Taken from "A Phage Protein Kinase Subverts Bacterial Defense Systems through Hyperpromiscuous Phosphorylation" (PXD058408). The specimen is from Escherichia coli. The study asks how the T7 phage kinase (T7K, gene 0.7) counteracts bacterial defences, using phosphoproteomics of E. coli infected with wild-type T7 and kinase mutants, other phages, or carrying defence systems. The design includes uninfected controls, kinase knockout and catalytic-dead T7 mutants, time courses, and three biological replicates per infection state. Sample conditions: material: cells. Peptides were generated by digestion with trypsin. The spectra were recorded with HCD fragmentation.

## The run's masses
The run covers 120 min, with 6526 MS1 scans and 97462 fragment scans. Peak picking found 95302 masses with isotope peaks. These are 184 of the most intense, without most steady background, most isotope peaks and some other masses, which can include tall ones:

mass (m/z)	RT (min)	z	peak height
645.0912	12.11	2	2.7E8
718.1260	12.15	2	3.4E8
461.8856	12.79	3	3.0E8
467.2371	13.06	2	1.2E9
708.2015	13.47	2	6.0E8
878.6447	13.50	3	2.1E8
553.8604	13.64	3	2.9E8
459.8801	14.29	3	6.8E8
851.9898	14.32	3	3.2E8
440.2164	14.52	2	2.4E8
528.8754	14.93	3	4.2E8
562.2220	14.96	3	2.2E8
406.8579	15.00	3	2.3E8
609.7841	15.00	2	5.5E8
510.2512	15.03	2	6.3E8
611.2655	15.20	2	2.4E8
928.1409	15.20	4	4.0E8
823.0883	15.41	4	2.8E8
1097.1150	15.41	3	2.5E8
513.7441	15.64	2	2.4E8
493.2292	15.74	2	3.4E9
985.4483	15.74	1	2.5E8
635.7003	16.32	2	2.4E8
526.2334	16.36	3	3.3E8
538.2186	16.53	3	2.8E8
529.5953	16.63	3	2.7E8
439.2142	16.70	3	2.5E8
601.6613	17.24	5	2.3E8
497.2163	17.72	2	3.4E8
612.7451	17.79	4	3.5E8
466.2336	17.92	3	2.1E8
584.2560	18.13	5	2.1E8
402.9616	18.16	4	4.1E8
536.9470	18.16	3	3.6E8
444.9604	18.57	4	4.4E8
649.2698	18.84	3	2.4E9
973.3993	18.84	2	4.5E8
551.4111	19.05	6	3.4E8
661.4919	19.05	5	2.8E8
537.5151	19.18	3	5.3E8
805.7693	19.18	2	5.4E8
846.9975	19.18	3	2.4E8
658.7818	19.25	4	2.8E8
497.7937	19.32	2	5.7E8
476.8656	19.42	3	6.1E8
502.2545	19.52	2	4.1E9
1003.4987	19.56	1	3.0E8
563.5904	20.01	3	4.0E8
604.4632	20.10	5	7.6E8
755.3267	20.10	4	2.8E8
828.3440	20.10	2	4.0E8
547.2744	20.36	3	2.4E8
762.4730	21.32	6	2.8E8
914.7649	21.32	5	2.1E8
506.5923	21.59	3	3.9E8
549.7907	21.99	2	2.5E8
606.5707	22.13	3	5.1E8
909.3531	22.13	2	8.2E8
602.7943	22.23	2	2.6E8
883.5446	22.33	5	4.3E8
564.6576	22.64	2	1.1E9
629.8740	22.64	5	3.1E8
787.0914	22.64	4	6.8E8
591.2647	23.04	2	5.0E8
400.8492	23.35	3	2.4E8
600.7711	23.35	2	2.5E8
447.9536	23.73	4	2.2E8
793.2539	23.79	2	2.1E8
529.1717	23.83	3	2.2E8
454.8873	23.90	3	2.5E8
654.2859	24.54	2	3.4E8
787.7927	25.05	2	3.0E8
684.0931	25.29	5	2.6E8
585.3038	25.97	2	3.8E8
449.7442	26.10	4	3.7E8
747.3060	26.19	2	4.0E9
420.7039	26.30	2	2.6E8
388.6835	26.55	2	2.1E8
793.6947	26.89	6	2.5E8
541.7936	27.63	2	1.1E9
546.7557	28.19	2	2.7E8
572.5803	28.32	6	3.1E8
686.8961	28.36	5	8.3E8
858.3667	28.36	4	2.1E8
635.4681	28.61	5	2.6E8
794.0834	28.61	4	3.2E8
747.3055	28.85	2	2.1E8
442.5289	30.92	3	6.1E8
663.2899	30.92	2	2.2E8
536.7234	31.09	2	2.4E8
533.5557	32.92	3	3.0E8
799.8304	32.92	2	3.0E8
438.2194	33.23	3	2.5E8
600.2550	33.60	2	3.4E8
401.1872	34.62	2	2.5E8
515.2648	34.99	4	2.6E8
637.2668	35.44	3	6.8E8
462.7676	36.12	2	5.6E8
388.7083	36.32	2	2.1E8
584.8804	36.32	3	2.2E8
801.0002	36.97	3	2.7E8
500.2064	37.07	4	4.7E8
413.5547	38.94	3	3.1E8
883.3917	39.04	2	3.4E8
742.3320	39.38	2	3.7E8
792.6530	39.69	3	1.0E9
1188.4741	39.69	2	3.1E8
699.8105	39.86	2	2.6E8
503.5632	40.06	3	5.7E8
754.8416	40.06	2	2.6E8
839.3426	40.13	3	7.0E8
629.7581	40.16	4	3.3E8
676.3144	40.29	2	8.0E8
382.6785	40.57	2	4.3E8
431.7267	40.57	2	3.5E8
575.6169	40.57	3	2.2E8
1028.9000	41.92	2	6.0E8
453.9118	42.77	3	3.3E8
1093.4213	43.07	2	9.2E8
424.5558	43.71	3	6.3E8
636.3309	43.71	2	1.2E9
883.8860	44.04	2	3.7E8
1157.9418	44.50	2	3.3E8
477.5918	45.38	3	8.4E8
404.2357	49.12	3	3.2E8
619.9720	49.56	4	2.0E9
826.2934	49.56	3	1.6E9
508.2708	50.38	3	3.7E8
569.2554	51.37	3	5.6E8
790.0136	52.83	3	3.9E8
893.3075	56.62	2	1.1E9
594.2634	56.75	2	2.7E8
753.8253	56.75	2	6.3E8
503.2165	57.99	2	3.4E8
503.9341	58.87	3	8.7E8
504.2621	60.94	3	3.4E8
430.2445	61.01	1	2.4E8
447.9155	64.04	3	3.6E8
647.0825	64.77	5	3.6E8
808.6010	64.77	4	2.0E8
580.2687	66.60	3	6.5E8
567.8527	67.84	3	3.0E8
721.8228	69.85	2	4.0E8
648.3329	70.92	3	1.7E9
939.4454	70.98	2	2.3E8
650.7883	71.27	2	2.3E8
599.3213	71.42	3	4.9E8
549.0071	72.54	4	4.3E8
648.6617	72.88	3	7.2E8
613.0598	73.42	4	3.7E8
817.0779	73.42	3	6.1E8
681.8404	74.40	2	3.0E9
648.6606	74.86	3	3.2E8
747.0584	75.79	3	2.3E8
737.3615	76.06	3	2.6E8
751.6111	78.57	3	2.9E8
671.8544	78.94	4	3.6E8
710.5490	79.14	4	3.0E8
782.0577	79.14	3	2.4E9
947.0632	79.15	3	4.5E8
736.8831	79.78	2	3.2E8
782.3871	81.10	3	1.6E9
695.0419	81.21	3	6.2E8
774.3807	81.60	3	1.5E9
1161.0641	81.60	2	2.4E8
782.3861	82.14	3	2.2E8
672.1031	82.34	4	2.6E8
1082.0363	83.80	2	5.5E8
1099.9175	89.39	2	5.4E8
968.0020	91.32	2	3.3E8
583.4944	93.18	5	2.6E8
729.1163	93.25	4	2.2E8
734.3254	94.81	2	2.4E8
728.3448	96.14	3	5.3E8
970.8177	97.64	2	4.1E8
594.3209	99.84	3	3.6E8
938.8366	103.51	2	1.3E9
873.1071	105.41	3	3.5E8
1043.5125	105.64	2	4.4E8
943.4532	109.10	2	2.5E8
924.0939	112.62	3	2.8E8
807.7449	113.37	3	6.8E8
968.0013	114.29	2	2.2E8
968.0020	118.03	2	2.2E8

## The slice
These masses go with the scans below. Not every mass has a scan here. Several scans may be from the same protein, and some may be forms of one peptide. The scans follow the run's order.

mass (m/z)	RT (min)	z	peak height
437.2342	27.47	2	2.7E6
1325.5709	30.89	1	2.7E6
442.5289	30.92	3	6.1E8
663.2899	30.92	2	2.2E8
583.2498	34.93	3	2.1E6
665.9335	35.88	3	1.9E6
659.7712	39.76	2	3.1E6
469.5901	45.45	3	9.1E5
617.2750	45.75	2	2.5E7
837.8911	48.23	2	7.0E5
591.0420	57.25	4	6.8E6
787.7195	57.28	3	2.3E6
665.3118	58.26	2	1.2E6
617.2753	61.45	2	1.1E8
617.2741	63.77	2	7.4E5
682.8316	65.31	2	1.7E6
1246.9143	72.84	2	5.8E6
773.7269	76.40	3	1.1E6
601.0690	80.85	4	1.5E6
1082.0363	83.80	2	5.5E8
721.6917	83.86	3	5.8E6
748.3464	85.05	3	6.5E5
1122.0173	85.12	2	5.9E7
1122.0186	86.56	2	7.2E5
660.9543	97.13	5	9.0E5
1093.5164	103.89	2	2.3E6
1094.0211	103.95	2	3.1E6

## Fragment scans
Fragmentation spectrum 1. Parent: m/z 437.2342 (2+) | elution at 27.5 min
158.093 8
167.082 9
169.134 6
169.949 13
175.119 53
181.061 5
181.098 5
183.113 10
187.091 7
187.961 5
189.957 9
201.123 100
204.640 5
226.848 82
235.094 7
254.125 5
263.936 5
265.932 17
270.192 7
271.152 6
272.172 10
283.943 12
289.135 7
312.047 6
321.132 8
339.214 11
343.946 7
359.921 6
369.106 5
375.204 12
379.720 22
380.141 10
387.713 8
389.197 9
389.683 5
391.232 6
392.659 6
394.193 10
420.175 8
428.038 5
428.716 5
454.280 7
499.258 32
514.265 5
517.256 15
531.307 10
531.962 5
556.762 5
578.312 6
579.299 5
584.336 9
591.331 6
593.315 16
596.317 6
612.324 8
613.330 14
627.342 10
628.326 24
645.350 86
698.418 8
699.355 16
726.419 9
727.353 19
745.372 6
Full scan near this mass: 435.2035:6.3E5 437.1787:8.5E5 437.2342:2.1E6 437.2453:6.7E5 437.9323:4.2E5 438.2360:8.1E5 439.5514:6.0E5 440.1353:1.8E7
Ions assigned:
y3 375.204
y4 531.307
y5 645.350
y6^2 379.720
b4 499.258
b5 596.317
b6 727.353
y5-NH3 628.326
b5-H2O 578.312
a2 201.123
a6 699.355
parent-NH3^2 428.716
Candidates:
  DLNRPMK | 0.99
From: Fumarate hydratase class I, aerobic (fumA, P0AC33) (or a close relative)

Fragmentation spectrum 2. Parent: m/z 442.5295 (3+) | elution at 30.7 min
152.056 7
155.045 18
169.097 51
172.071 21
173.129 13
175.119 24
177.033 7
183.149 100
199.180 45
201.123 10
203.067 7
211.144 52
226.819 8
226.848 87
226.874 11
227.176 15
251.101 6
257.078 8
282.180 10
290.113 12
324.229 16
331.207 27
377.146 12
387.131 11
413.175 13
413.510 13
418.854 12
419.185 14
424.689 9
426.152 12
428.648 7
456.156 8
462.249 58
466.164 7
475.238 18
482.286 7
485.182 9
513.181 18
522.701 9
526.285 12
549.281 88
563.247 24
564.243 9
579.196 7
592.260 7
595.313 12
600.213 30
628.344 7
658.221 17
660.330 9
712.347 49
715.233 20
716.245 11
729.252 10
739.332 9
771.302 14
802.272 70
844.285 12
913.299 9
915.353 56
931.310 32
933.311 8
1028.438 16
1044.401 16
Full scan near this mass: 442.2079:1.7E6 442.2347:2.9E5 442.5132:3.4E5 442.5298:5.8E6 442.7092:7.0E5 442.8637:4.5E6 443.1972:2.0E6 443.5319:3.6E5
Ions assigned:
y4 729.252
y5 844.285
y6 931.310
y6^2 466.164
y7 1044.401
y7^2 522.701
b2 169.097
b3 282.180
y6-H2O 913.299
Candidates:
  APILSDSSC(+305.07)K | 0.40
From: Serine protease 1 (PRSS1, P00760, Bos taurus), a common contaminant, if the peptide is right

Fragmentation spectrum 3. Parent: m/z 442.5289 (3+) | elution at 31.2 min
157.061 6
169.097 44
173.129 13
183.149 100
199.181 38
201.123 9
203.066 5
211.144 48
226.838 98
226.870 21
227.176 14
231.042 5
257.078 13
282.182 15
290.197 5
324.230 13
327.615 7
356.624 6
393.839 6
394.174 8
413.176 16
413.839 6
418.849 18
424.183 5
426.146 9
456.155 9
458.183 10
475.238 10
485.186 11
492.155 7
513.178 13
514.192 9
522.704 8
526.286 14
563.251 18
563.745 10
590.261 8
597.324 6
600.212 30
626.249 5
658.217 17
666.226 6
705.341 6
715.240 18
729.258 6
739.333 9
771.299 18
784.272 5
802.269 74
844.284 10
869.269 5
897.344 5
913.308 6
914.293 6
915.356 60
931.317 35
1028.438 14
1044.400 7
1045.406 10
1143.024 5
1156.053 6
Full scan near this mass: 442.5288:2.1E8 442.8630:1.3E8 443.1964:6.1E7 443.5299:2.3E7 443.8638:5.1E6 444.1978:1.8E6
Ions assigned:
y4 729.258
y5 844.284
y6 931.317
y7 1044.400
y7^2 522.704
y9^3 418.849
b2 169.097
b3 282.182
b6 597.324
y6-H2O 913.308
y6-NH3 914.293
y7-NH3^2 514.192
Candidates:
  APILSDSSC(+305.07)K | 0.85
From: Serine protease 1 (PRSS1, P00760, Bos taurus), a common contaminant

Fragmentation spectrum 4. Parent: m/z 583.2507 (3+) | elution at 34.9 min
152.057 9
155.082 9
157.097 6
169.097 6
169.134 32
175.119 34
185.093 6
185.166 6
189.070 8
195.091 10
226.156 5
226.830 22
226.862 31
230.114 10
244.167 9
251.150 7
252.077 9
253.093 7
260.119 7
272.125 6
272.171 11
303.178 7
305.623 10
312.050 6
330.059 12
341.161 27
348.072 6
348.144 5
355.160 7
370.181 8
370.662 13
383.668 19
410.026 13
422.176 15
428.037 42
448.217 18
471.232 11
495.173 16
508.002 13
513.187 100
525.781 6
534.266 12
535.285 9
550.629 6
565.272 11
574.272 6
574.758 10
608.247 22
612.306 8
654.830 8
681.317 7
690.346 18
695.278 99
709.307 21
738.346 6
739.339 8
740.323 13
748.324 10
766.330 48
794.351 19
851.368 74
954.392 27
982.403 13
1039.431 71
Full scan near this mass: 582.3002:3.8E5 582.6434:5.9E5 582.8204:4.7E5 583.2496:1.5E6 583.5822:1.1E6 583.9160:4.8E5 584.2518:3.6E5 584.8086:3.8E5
Ions assigned:
y1 175.119
y4 448.217
y5 608.247
y6 695.278
y6^2 348.144
y7 794.351
y8 851.368
y9 982.403
y10 1039.431
b2 195.091
b5 513.187
b6^2 305.623
b7 709.307
b7^2 355.160
b8 766.330
b8^2 383.668
b10 954.392
b5-H2O 495.173
b8-H2O 748.324
a7 681.317
int. VG 157.097
int. GM 189.070
Candidates:
  HGASC(+57.02)PVGMGVSC(+57.02)SADR | 0.99
From: Fumarate hydratase class I, aerobic (fumA, P0AC33) (or a close relative)

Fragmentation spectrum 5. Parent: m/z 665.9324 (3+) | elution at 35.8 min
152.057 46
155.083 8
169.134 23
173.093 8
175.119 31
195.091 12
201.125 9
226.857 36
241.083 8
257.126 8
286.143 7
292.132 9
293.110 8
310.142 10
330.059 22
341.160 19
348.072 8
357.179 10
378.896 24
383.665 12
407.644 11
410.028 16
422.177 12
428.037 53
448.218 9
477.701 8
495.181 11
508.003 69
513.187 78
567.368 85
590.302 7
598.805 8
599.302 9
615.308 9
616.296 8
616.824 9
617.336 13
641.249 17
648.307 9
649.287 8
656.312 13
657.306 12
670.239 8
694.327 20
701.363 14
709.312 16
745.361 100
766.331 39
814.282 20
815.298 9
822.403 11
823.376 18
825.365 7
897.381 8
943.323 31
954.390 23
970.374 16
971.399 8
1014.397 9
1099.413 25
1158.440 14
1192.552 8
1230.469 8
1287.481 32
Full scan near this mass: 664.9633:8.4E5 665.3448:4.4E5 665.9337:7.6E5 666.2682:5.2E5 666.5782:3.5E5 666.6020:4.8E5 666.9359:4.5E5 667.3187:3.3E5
Against scan 4, this peptide measures about 248.05 Da heavier. The peaks in common include scan 4's b2, b5, b7, b8, b8^2, b10, y1 and y4. Moved by the same mass: scan 4's y6 to 943.323, y8 to 1099.413, y9 to 1230.469, y10 to 1287.481.
Ions assigned:
y1 175.119
y4 448.218
y6 943.323
y8 1099.413
y9 1230.469
y10 1287.481
b2 195.091
b5 513.187
b7 709.312
b8 766.331
b8^2 383.665
b9 897.381
b10 954.390
b10^2 477.701
b5-H2O 495.181
Candidates:
  HGASC(+57.02)PVGMGVSC(+305.07)SADR | 0.85
From: Fumarate hydratase class I, aerobic (fumA, P0AC33) (or a close relative)

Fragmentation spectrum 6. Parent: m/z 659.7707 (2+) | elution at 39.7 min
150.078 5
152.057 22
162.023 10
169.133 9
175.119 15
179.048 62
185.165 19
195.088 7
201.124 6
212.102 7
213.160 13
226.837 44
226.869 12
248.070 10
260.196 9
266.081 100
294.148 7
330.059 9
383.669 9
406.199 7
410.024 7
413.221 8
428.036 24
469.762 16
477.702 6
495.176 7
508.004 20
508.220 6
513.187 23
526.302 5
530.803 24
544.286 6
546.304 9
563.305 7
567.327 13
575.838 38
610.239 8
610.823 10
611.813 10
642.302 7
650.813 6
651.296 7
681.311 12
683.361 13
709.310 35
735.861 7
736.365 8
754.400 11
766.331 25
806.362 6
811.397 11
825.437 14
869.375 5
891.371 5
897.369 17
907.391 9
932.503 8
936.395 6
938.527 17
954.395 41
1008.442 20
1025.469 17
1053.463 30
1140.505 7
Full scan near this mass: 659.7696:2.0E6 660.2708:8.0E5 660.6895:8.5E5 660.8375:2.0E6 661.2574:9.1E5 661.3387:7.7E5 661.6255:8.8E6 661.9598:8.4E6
Compared with scan 4, this peptide measures about 429.20 Da lighter. The peaks in common include that scan's b2, b5, b7, b8, b8^2 and b10. Moved by the same mass: that scan's y5 to 179.048 (y1 here), y6 to 266.081 (y2 here).
Ions assigned:
y1 179.048
y2 266.081
y8 806.362
b2 195.088
b5 513.187
b6 610.239
b7 709.310
b8 766.331
b8^2 383.669
b9 897.369
b10 954.395
b10^2 477.702
b11 1053.463
b12 1140.505
y2-H2O 248.070
b5-H2O 495.176
b10-H2O 936.395
a7 681.311
a9 869.375
a11 1025.469
Candidates:
  HGASC(+57.02)PVGMGVSC(+57.02) | 0.99
From: Fumarate hydratase class I, aerobic (fumA, P0AC33) (or a close relative)

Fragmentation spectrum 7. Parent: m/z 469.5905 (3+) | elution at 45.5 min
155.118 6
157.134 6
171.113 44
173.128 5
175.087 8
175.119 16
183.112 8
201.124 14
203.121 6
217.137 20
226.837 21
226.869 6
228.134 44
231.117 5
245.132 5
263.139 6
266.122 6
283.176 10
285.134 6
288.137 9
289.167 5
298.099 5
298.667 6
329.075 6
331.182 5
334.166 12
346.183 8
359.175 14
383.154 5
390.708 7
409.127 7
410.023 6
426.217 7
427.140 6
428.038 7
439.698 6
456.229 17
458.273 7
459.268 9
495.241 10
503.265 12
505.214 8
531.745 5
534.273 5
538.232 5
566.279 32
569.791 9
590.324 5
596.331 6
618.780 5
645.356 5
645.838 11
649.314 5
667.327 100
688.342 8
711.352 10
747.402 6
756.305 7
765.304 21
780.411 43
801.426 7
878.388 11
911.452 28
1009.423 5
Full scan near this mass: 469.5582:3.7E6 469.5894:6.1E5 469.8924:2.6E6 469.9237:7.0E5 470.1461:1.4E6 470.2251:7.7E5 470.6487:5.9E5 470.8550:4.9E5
Ions assigned:
y4 503.265
y6 688.342
y7 801.426
y11^2 590.324
b2 228.134
y12-NH3^2 645.838
Candidates:
  VQAGHLINAPMQK | 0.90
From: Zinc import ATP-binding protein ZnuC (znuC, P0A9X3)

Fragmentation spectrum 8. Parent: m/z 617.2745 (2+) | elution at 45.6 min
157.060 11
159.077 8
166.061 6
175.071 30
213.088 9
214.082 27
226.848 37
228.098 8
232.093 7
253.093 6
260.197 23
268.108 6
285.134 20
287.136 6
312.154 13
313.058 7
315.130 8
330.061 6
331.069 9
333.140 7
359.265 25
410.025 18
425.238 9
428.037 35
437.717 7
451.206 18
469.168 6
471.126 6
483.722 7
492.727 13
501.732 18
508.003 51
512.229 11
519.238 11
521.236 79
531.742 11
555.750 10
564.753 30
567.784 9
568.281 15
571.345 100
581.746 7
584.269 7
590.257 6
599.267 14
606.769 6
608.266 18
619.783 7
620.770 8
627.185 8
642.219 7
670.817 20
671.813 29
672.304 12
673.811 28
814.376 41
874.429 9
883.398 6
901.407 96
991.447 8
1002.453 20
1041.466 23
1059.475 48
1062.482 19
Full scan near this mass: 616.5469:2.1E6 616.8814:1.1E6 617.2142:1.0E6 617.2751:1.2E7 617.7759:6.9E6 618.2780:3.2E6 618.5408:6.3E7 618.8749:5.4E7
Ions assigned:
y2 260.197
y3 359.265
y5 571.345
y6 814.376
y7 901.407
y7^2 451.206
y8 1002.453
y8^2 501.732
y9 1059.475
b2 175.071
b3 232.093
b4 333.140
y7-H2O 883.398
y8-H2O^2 492.727
y9-H2O 1041.466
y9-H2O^2 521.236
y10-H2O^2 564.753
b2-H2O 157.060
b3-H2O 214.082
b4-H2O 315.130
parent-H3PO4^2 568.281
parent-H2O^2 608.266
int. GT 159.077
int. PD 213.088
int. PDV 312.154
int. SY(+79.97)-H2O 313.058
int. SY(+79.97) 331.069
int. PDVL 425.238
Candidates:
  SSGTSY(+79.97)PDVLK | 0.99
From: Serine protease 1 (PRSS1, P00760, Bos taurus), a common contaminant

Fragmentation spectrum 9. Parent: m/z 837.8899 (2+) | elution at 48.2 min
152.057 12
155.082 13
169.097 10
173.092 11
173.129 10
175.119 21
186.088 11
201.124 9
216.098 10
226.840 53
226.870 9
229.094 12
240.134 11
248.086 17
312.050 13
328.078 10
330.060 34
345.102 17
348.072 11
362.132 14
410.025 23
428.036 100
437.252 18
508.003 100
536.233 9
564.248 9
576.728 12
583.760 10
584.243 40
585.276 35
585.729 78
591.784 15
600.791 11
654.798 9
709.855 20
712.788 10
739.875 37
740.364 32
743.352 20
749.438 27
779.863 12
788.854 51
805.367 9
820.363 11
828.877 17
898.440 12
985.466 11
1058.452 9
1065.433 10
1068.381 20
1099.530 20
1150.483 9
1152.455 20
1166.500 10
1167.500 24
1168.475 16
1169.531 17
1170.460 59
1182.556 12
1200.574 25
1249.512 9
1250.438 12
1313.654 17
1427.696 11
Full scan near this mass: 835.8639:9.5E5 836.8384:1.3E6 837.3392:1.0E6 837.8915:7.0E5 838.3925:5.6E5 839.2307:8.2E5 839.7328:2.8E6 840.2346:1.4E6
Ions assigned:
y2 248.086
y3 362.132
b2 201.124
b4 437.252
b8 898.440
b9 985.466
b10 1099.530
b11 1200.574
b11^2 600.791
b12 1313.654
b13 1427.696
y3-NH3 345.102
b11-H2O 1182.556
b11-H2O^2 591.784
a2 173.129
parent-H2O^2 828.877
Candidates:
  SIVHPSYNSNTLNND | 0.99
From: Serine protease 1 (PRSS1, P00760, Bos taurus), a common contaminant

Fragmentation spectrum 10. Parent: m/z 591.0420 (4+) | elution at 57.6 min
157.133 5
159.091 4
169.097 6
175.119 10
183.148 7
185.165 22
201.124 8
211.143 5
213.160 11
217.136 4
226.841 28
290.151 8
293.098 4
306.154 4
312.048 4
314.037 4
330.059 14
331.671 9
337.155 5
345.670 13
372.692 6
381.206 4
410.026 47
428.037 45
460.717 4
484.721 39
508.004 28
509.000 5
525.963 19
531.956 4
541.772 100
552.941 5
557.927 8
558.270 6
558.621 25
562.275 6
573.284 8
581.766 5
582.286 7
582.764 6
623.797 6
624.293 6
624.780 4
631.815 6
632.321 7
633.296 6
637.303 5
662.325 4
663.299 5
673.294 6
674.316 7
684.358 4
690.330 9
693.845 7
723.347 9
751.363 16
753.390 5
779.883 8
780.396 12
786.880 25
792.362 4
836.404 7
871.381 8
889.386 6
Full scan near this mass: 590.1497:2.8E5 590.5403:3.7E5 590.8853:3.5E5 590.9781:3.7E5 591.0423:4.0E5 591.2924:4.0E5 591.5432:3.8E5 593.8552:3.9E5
Ions assigned:
y6 663.299
y8 889.386
y11^2 637.303
y12^2 693.845
y13^2 751.363
y14^2 786.880
y15^2 836.404
b2 169.097
b3 306.154
b5 562.275
b6 690.330
b6^2 345.670
y8-H2O 871.381
b6-NH3 673.294
b6-NH3^2 337.155
Candidates:
  PAHQQQVADILRDPEASENDK | 0.99
From: Fumarate hydratase class I, aerobic (fumA, P0AC33)

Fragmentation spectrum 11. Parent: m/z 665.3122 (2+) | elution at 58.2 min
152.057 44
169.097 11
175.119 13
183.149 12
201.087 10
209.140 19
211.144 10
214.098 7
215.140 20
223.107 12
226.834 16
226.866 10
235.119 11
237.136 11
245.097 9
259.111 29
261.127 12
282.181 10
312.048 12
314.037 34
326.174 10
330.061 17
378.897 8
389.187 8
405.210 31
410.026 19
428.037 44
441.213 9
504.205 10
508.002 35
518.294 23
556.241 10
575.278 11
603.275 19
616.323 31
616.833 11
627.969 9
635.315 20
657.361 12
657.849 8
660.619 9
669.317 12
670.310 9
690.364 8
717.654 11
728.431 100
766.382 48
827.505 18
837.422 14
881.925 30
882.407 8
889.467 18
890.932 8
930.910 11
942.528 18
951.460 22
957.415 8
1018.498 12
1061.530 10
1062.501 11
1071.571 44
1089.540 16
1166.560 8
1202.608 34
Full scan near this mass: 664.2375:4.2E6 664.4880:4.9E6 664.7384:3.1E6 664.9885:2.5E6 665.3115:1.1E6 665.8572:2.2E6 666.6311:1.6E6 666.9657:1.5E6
Ions assigned:
y3 441.213
y4 556.241
y5 669.317
y6 766.382
y7 837.422
y8 951.460
y10 1166.560
y9-H2O 1061.530
y9-NH3 1062.501
a2 223.107
Candidates:
  YSQNAPLDMYK | 0.90
From: Fumarate hydratase class I, aerobic (fumA, P0AC33)

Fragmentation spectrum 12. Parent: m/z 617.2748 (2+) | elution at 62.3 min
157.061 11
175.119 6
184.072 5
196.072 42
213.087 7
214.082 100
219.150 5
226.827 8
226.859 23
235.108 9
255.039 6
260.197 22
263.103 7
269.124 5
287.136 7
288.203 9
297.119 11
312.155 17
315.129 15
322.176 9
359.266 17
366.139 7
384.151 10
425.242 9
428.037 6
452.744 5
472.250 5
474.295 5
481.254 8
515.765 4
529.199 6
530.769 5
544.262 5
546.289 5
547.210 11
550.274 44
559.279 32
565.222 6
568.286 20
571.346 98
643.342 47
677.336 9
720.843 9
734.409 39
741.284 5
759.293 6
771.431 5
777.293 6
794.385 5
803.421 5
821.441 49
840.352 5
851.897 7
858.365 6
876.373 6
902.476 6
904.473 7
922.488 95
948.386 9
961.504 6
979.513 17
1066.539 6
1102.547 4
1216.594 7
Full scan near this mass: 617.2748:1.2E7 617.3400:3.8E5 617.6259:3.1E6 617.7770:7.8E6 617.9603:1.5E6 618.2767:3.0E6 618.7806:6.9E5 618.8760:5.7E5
Same precursor as scan 8, but 17 min later. A modification may sit on another residue here, which would move the fragments between the two sites. Shared peaks include scan 8's y2, y3 and y5.
Ions assigned:
y2 260.197
y3 359.266
y4 474.295
y5 571.346
y6 734.409
y7 821.441
y8 922.488
y9 979.513
y10 1066.539
b2 255.039
y7-H2O 803.421
y8-H2O 904.473
y8-H2O^2 452.744
y9-H2O 961.504
y9-H2O^2 481.254
b2-H3PO4 157.061
b3-H3PO4 214.082
b4-H3PO4 315.129
b6-H3PO4 565.222
b9-H3PO4 876.373
parent-H3PO4^2 568.286
int. PD 213.087
int. PDV 312.155
int. PDVL 425.242
Candidates:
  S(+79.97)SGTSYPDVLK | 0.80
  SS(+79.97)GTSYPDVLK | 0.20
The peaks do not settle the modification site.
From: Serine protease 1 (PRSS1, P00760, Bos taurus), a common contaminant

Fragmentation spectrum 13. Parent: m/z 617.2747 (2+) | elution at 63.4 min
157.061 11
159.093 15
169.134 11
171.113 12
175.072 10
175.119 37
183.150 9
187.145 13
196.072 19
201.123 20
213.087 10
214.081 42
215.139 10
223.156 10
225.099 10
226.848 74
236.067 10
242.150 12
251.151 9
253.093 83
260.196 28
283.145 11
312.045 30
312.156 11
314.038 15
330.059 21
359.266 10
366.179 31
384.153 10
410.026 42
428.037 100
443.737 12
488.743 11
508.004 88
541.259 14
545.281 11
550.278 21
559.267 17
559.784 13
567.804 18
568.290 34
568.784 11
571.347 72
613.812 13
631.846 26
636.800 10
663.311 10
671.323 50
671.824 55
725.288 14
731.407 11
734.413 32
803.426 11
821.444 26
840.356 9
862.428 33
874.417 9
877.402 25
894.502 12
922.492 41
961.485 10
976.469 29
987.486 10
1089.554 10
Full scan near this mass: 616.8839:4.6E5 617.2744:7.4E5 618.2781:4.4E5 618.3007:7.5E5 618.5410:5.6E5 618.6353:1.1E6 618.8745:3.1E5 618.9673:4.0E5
Ions assigned:
y2 260.196
y3 359.266
y5 571.347
y6 734.413
y7 821.444
y8 922.492
y7-H2O 803.426
b2-H3PO4 157.061
b3-H3PO4 214.081
parent-H3PO4^2 568.290
int. PDV 312.156
Candidates:
  S(+79.97)SGTSYPDVLK | 0.50
  SS(+79.97)GTSYPDVLK | 0.35
The peaks do not settle the modification site.
From: Serine protease 1 (PRSS1, P00760, Bos taurus), a common contaminant

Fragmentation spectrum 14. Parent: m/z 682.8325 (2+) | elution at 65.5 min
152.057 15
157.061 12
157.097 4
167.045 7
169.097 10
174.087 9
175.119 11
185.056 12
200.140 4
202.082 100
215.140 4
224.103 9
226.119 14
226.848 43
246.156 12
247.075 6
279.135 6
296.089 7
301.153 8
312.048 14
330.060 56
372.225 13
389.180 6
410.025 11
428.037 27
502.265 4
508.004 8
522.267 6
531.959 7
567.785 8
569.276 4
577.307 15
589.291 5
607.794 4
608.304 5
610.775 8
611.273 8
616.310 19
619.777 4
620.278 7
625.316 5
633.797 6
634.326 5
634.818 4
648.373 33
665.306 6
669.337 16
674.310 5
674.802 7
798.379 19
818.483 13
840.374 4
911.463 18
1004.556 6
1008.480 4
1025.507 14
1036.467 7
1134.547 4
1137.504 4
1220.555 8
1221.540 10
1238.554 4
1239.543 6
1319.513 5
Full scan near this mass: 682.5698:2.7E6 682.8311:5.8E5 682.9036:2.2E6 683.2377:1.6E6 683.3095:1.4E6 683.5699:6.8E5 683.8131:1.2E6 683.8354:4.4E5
Ions assigned:
y5 648.373
y7 818.483
y9 1004.556
b2 247.075
y11-H2O^2 608.304
parent-NH3^2 674.310
Candidates:
  MDNGEGLPQYIK | 0.90
From: Fumarate hydratase class I, aerobic (fumA, P0AC33)

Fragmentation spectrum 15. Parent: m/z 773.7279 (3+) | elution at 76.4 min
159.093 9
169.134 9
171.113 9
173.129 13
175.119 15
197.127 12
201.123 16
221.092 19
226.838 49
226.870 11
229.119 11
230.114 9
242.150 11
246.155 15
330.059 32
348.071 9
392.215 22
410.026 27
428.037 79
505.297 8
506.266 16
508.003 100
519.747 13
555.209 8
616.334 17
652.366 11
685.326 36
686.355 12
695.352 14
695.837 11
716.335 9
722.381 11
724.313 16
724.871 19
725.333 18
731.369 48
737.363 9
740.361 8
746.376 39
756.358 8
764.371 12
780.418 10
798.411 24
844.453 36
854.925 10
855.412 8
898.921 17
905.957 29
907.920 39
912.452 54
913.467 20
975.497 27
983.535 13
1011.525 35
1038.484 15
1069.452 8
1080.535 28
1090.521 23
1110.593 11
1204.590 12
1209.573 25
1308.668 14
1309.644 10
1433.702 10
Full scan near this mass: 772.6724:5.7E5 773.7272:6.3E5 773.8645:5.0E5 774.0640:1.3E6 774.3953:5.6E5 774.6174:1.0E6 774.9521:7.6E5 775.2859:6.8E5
Ions assigned:
y4 392.215
y5 505.297
y6 652.366
y7 780.418
y10 1080.535
y11 1209.573
b6 685.326
b7 798.411
b8 912.452
b9 1011.525
b9^2 506.266
b10 1110.593
y13-H2O^2 695.352
y13-NH3^2 695.837
b16-H2O^2 898.921
Candidates:
  RLGEDNINVVEGNEQFISASK | 0.99
From: Serine protease 1 (PRSS1, P00760, Bos taurus), a common contaminant

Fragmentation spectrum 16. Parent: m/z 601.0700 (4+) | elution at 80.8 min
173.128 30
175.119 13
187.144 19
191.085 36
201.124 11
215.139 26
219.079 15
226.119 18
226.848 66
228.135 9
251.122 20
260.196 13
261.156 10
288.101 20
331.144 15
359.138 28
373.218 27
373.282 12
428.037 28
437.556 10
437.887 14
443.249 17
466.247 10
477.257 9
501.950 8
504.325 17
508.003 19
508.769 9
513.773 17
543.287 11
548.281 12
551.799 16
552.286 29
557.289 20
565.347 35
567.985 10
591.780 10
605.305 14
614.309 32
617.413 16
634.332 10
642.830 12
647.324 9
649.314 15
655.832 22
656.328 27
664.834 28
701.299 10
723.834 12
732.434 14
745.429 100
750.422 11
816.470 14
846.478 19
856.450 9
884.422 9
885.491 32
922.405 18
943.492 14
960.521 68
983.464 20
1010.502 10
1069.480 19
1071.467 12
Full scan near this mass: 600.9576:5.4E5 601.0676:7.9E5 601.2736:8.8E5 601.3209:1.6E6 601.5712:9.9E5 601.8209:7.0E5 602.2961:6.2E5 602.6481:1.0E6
Ions assigned:
y2 260.196
y3 373.282
y3^2 187.144
y4 504.325
y5 617.413
y6 732.434
y7 846.478
y8 960.521
b5 565.347
b9^2 513.773
b10^2 557.289
b11^2 614.309
b12^2 664.834
y8-NH3 943.492
b10-H2O^2 548.281
b11-H2O^2 605.305
b12-H2O^2 655.832
b12-NH3^2 656.328
b16-NH3^2 884.422
Candidates:
  KSIVHPSYNSNTLNNDIMLIK | 0.99
From: Serine protease 1 (PRSS1, P00760, Bos taurus), a common contaminant

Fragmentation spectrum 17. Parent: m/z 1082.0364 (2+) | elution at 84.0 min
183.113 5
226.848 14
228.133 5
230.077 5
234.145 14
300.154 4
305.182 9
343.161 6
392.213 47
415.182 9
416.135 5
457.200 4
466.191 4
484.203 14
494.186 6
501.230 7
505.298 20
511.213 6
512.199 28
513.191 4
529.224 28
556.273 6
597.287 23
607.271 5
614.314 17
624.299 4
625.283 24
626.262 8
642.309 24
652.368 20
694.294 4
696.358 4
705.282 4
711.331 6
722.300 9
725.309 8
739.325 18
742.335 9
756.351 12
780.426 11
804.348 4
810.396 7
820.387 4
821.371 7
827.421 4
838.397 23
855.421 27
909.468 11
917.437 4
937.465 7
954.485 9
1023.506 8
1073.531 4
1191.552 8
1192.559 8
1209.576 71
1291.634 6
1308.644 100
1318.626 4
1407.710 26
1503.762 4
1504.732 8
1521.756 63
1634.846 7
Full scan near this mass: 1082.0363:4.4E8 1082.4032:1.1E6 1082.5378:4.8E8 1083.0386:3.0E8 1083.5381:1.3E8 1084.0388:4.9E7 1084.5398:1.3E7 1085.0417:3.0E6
Relative to scan 15, this peptide measures about 156.10 Da lighter. The peaks in common include scan 15's y4, y5, y6, y7 and y11. Moved by the same mass: scan 15's b6 to 529.224 (b5 here), b7 to 642.309 (b6 here), b8 to 756.351 (b7 here), b9 to 855.421 (b8 here), b10 to 954.485 (b9 here).
Ions assigned:
y2 234.145
y3 305.182
y4 392.213
y5 505.298
y6 652.368
y7 780.426
y8 909.468
y9 1023.506
y11 1209.576
y12 1308.644
y13 1407.710
y14 1521.756
y15 1634.846
b3 300.154
b4 415.182
b5 529.224
b6 642.309
b7 756.351
b8 855.421
b9 954.485
y11-H2O 1191.552
y14-NH3 1504.732
b5-H2O 511.213
b5-NH3 512.199
b6-H2O 624.299
b6-NH3 625.283
b7-NH3 739.325
b8-NH3 838.397
b9-NH3 937.465
a5 501.230
a6 614.314
a8 827.421
int. NI 228.133
int. DN 230.077
int. DNI 343.161
y11-H2O 13C 1192.559
Candidates:
  LGEDNINVVEGNEQFISASK | 0.99
From: Serine protease 1 (PRSS1, P00760, Bos taurus), a common contaminant

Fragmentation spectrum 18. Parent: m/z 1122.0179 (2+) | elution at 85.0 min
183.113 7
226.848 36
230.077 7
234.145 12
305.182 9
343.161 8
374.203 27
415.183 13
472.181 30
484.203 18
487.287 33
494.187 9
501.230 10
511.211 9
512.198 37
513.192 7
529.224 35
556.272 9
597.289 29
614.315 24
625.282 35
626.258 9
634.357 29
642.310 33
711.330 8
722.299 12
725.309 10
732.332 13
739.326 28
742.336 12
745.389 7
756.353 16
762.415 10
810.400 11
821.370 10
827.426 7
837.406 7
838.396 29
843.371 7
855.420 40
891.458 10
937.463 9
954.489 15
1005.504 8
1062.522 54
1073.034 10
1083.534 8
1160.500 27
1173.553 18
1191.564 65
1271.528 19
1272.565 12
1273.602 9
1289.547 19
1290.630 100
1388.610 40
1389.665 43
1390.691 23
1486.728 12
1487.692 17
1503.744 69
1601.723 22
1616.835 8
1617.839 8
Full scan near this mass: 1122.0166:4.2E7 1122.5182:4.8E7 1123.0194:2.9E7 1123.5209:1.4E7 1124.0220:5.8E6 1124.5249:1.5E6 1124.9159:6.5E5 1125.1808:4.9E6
Relative to scan 17, this peptide measures about 79.96 Da heavier. Shared peaks include that scan's b4, b5, b6, b7, b8, b9, y2 and y3. Moved by the same mass: that scan's y4 to 472.181, y6 to 732.332, y11 to 1289.547, y12 to 1388.610, y13 to 1487.692.
Ions assigned:
y2 234.145
y3 305.182
y4 472.181
y6 732.332
y10 1160.500
y11 1289.547
y12 1388.610
y13 1487.692
y14 1601.723
b4 415.183
b5 529.224
b6 642.310
b7 756.353
b8 855.420
b9 954.489
b10 1083.534
y4-H3PO4 374.203
y5-H3PO4 487.287
y6-H3PO4 634.357
y7-H3PO4 762.415
y7-NH3 843.371
y8-H3PO4 891.458
y9-H3PO4 1005.504
y10-H3PO4 1062.522
y11-H3PO4 1191.564
y11-H2O 1271.528
y12-H3PO4 1290.630
y14-H3PO4 1503.744
y15-H3PO4 1616.835
b5-H2O 511.211
b5-NH3 512.198
b6-NH3 625.282
b7-NH3 739.326
b8-H2O 837.406
b8-NH3 838.396
b9-NH3 937.463
a5 501.230
a6 614.315
a8 827.426
parent-H3PO4^2 1073.034
int. DN 230.077
int. DNI 343.161
y15-H3PO4 13C 1617.839
Candidates:
  LGEDNINVVEGNEQFIS(+79.97)ASK | 0.98
From: Serine protease 1 (PRSS1, P00760, Bos taurus), a common contaminant

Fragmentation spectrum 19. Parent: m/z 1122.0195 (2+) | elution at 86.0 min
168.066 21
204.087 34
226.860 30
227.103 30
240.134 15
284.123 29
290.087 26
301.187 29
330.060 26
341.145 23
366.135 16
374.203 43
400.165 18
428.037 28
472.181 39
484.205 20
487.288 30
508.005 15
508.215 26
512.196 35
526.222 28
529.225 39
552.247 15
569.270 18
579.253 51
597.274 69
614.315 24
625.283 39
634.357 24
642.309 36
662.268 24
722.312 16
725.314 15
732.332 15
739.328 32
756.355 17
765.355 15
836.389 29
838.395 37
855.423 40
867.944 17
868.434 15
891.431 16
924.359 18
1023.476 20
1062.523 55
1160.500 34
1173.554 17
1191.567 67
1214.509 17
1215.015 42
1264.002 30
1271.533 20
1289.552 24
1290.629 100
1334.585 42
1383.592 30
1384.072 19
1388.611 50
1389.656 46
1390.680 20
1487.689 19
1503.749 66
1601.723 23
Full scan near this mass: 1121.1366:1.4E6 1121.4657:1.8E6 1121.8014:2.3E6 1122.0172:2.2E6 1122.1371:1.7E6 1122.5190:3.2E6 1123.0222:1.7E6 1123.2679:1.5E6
The same precursor as scan 18. A modification may sit on another residue here, which would move the fragments between the two sites. The peaks in common include scan 18's b8, y4, y6, y10, y11, y12, y13 and y14.
Ions assigned:
y4 472.181
y6 732.332
y10 1160.500
y11 1289.552
y12 1388.611
y13 1487.689
y14 1601.723
b5 529.225
b6 642.309
b7 756.355
b8 855.423
y4-H3PO4 374.203
y5-H3PO4 487.288
y6-H3PO4 634.357
y10-H3PO4 1062.523
y11-H3PO4 1191.567
y11-H2O 1271.533
y12-H3PO4 1290.629
y14-H3PO4 1503.749
b5-NH3 512.196
b6-NH3 625.283
b7-NH3 739.328
b8-NH3 838.395
a6 614.315
Candidates:
  LGEDNINVVEGNEQFISAS(+79.97)K | 0.80
  LGEDNINVVEGNEQFIS(+79.97)ASK | 0.10
The peaks do not settle the modification site.
From: Serine protease 1 (PRSS1, P00760, Bos taurus), a common contaminant

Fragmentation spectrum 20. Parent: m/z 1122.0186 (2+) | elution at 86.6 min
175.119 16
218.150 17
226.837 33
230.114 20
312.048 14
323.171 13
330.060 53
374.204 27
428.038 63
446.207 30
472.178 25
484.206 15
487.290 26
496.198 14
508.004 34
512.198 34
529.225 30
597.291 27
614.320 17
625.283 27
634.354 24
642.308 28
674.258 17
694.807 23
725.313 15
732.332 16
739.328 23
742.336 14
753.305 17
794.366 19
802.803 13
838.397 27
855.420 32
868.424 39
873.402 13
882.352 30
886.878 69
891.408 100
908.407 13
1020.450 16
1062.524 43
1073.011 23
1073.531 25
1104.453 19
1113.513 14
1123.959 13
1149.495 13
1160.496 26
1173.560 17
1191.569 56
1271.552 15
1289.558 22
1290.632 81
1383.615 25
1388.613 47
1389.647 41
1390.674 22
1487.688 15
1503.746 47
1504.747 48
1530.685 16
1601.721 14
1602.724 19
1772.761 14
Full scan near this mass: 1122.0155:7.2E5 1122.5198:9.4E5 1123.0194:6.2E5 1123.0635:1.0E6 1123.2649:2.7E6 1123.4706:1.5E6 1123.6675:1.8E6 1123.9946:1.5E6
The same precursor as scan 18, but 2 min later. A modification may sit on another residue here, which would move the fragments between the two sites. Recurring here: that scan's b6, b8, y4, y6, y10, y12, y13 and y14.
Ions assigned:
y4 472.178
y6 732.332
y10 1160.496
y12 1388.613
y12^2 694.807
y13 1487.688
y14 1601.721
b5 529.225
b6 642.308
b8 855.420
y4-H3PO4 374.204
y5-H3PO4 487.290
y6-H3PO4 634.354
y10-H3PO4 1062.524
y11-H3PO4 1191.569
y12-H3PO4 1290.632
y14-H3PO4 1503.746
b5-NH3 512.198
b6-NH3 625.283
b7-NH3 739.328
b8-NH3 838.397
y14-H3PO4 13C 1504.747
y14 13C 1602.724
Candidates:
  LGEDNINVVEGNEQFISAS(+79.97)K | 0.65
  LGEDNINVVEGNEQFIS(+79.97)ASK | 0.35
The peaks do not settle the modification site.
From: Serine protease 1 (PRSS1, P00760, Bos taurus), a common contaminant

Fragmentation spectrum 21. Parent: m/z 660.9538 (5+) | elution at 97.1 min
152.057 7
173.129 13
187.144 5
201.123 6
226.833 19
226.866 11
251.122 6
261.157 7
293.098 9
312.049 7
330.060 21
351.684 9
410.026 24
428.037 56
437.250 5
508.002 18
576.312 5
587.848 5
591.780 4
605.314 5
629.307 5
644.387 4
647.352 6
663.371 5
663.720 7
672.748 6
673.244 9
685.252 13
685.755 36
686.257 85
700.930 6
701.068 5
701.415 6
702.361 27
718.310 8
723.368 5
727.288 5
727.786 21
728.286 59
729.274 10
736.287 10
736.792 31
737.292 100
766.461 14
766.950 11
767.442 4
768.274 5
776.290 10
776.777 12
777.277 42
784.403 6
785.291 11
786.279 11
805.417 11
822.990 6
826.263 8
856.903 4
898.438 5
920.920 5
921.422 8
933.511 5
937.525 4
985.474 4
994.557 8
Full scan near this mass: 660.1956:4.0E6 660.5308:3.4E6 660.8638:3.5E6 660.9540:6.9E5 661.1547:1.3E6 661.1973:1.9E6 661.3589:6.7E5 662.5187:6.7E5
Compared with scan 9, this peptide measures about 1625.97 Da heavier. Recurring here: that scan's b2, b4, b8 and b9.
Ions assigned:
y5 576.312
y6 647.352
y8 805.417
y9 933.511
y11^2 587.848
y12^2 644.387
y13^2 700.930
y14^2 766.461
y15^2 822.990
y17^2 937.525
y18^2 994.557
y18^3 663.371
y19^3 701.068
b2 201.123
b4 437.250
b7 784.403
b8 898.438
b9 985.474
b11-H2O^2 591.780
a2 173.129
Candidates:
  SIVHPSYNSNTLNNDIMLIKLKSAASLNSR | 0.90
From: Serine protease 1 (PRSS1, P00760, Bos taurus), a common contaminant

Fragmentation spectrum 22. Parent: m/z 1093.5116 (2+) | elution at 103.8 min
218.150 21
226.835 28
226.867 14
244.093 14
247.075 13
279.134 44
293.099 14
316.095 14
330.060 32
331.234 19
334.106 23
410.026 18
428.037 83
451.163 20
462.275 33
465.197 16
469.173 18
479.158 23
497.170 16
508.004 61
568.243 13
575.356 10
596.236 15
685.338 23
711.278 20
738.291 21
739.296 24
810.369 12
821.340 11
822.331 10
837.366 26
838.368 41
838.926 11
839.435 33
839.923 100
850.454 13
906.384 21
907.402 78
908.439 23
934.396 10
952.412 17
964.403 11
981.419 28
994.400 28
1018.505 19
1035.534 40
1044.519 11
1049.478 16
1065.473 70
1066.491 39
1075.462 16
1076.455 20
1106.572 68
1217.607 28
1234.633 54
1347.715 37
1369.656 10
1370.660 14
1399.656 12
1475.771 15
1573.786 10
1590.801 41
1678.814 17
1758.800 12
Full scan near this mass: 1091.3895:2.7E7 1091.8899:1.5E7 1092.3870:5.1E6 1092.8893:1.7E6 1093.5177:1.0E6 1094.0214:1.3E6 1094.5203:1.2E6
Ions assigned:
y2 218.150
y3 331.234
y4 462.275
y5 575.356
y8 850.454
y10 1035.534
y11 1106.572
y12 1234.633
y13 1347.715
y14 1475.771
y15 1590.801
b2 247.075
b3 334.106
b4 497.170
b5 596.236
b8 952.412
y10-NH3 1018.505
y12-NH3 1217.607
y15-NH3 1573.786
b3-H2O 316.095
b4-H2O 479.158
b8-H2O 934.396
a4 469.173
a5 568.243
int. DSYV 465.197
Candidates:
  MDSYVDQLQAQGGSMIMLAK | 0.90
From: Fumarate hydratase class I, aerobic (fumA, P0AC33)

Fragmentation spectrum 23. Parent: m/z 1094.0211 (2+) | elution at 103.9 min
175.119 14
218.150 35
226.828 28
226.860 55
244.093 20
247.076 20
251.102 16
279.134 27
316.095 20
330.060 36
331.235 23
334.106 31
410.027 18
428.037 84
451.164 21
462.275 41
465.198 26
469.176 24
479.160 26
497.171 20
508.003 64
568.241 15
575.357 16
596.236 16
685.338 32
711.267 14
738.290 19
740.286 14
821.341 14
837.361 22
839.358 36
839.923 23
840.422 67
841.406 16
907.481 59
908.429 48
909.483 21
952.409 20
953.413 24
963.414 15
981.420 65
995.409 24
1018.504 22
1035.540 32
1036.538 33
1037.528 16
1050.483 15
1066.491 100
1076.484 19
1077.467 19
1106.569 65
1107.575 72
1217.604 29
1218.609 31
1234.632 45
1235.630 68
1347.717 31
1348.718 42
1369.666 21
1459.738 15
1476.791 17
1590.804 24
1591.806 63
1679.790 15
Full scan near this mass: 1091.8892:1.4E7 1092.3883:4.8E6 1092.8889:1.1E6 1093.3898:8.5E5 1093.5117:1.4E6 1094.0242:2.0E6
Ions assigned:
y2 218.150
y3 331.235
y4 462.275
y5 575.357
y9 907.481
y10 1035.540
y11 1106.569
y12 1234.632
y13 1347.717
y15 1590.804
b2 247.076
b3 334.106
b4 497.171
b5 596.236
b6 711.267
b8 952.409
y10-NH3 1018.504
y12-NH3 1217.604
b3-H2O 316.095
b4-H2O 479.160
a4 469.176
a5 568.241
int. DSYV 465.198
b8 13C 953.413
y10 13C 1036.538
y11 13C 1107.575
y12-NH3 13C 1218.609
y12 13C 1235.630
y13 13C 1348.718
y15 13C 1591.806
Candidates:
  MDSYVDQLQAQGGSMIMLAK as its M+1 isotope | 0.90
From: Fumarate hydratase class I, aerobic (fumA, P0AC33)

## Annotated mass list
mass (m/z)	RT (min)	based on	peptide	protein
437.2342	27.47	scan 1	DLNRPMK	fumA (or a close relative)
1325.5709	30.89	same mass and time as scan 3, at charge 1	APILSDSSC(+305.07)K	PRSS1 of Bos taurus, a contaminant
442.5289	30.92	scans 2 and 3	APILSDSSC(+305.07)K	PRSS1 of Bos taurus, a contaminant
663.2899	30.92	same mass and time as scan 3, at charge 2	APILSDSSC(+305.07)K	PRSS1 of Bos taurus, a contaminant
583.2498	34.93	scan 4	HGASC(+57.02)PVGMGVSC(+57.02)SADR	fumA (or a close relative)
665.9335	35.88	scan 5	HGASC(+57.02)PVGMGVSC(+305.07)SADR	fumA (or a close relative)
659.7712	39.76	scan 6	HGASC(+57.02)PVGMGVSC(+57.02)	fumA (or a close relative)
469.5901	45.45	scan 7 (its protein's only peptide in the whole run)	VQAGHLINAPMQK	znuC (rests on one peptide)
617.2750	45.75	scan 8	SSGTSY(+79.97)PDVLK	PRSS1 of Bos taurus, a contaminant
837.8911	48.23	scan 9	SIVHPSYNSNTLNND	PRSS1 of Bos taurus, a contaminant
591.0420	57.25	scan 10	PAHQQQVADILRDPEASENDK	fumA
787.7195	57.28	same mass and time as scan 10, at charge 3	PAHQQQVADILRDPEASENDK	fumA
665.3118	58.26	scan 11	YSQNAPLDMYK	fumA
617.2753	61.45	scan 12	S(+79.97)SGTSYPDVLK (site uncertain)	PRSS1 of Bos taurus, a contaminant
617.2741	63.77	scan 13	S(+79.97)SGTSYPDVLK (site uncertain)	PRSS1 of Bos taurus, a contaminant
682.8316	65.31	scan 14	MDNGEGLPQYIK	fumA
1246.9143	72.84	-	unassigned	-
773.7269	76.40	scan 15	RLGEDNINVVEGNEQFISASK	PRSS1 of Bos taurus, a contaminant
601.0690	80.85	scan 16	KSIVHPSYNSNTLNNDIMLIK	PRSS1 of Bos taurus, a contaminant
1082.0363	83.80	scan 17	LGEDNINVVEGNEQFISASK	PRSS1 of Bos taurus, a contaminant
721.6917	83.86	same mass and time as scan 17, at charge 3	LGEDNINVVEGNEQFISASK	PRSS1 of Bos taurus, a contaminant
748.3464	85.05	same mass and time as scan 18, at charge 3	LGEDNINVVEGNEQFIS(+79.97)ASK	PRSS1 of Bos taurus, a contaminant
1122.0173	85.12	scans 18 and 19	LGEDNINVVEGNEQFIS(+79.97)ASK	PRSS1 of Bos taurus, a contaminant
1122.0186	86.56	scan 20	LGEDNINVVEGNEQFISAS(+79.97)K (site uncertain)	PRSS1 of Bos taurus, a contaminant
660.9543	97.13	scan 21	SIVHPSYNSNTLNNDIMLIKLKSAASLNSR	PRSS1 of Bos taurus, a contaminant
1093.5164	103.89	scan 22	MDSYVDQLQAQGGSMIMLAK	fumA
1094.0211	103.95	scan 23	MDSYVDQLQAQGGSMIMLAK as its M+1 isotope	fumA

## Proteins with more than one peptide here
- Scans 1, 4, 5, 6, 10, 11, 14, 22 and 23: 7 peptides of Fumarate hydratase class I, aerobic (fumA, P0AC33). These scans cover residues 64-84, 146-156, 306-322, 362-368, 404-415 and 444-463 of its 548 residues. 3 of the peptides could also come from a close relative.
- Scans 3, 8, 9, 12, 13, 15, 16, 17, 18, 19, 20 and 21: 7 peptides of Serine protease 1 (PRSS1, P00760, Bos taurus), a common contaminant. These scans cover residues 72-122, 149-159 and 163-172 of its 246 residues. Scan 2 may belong here too.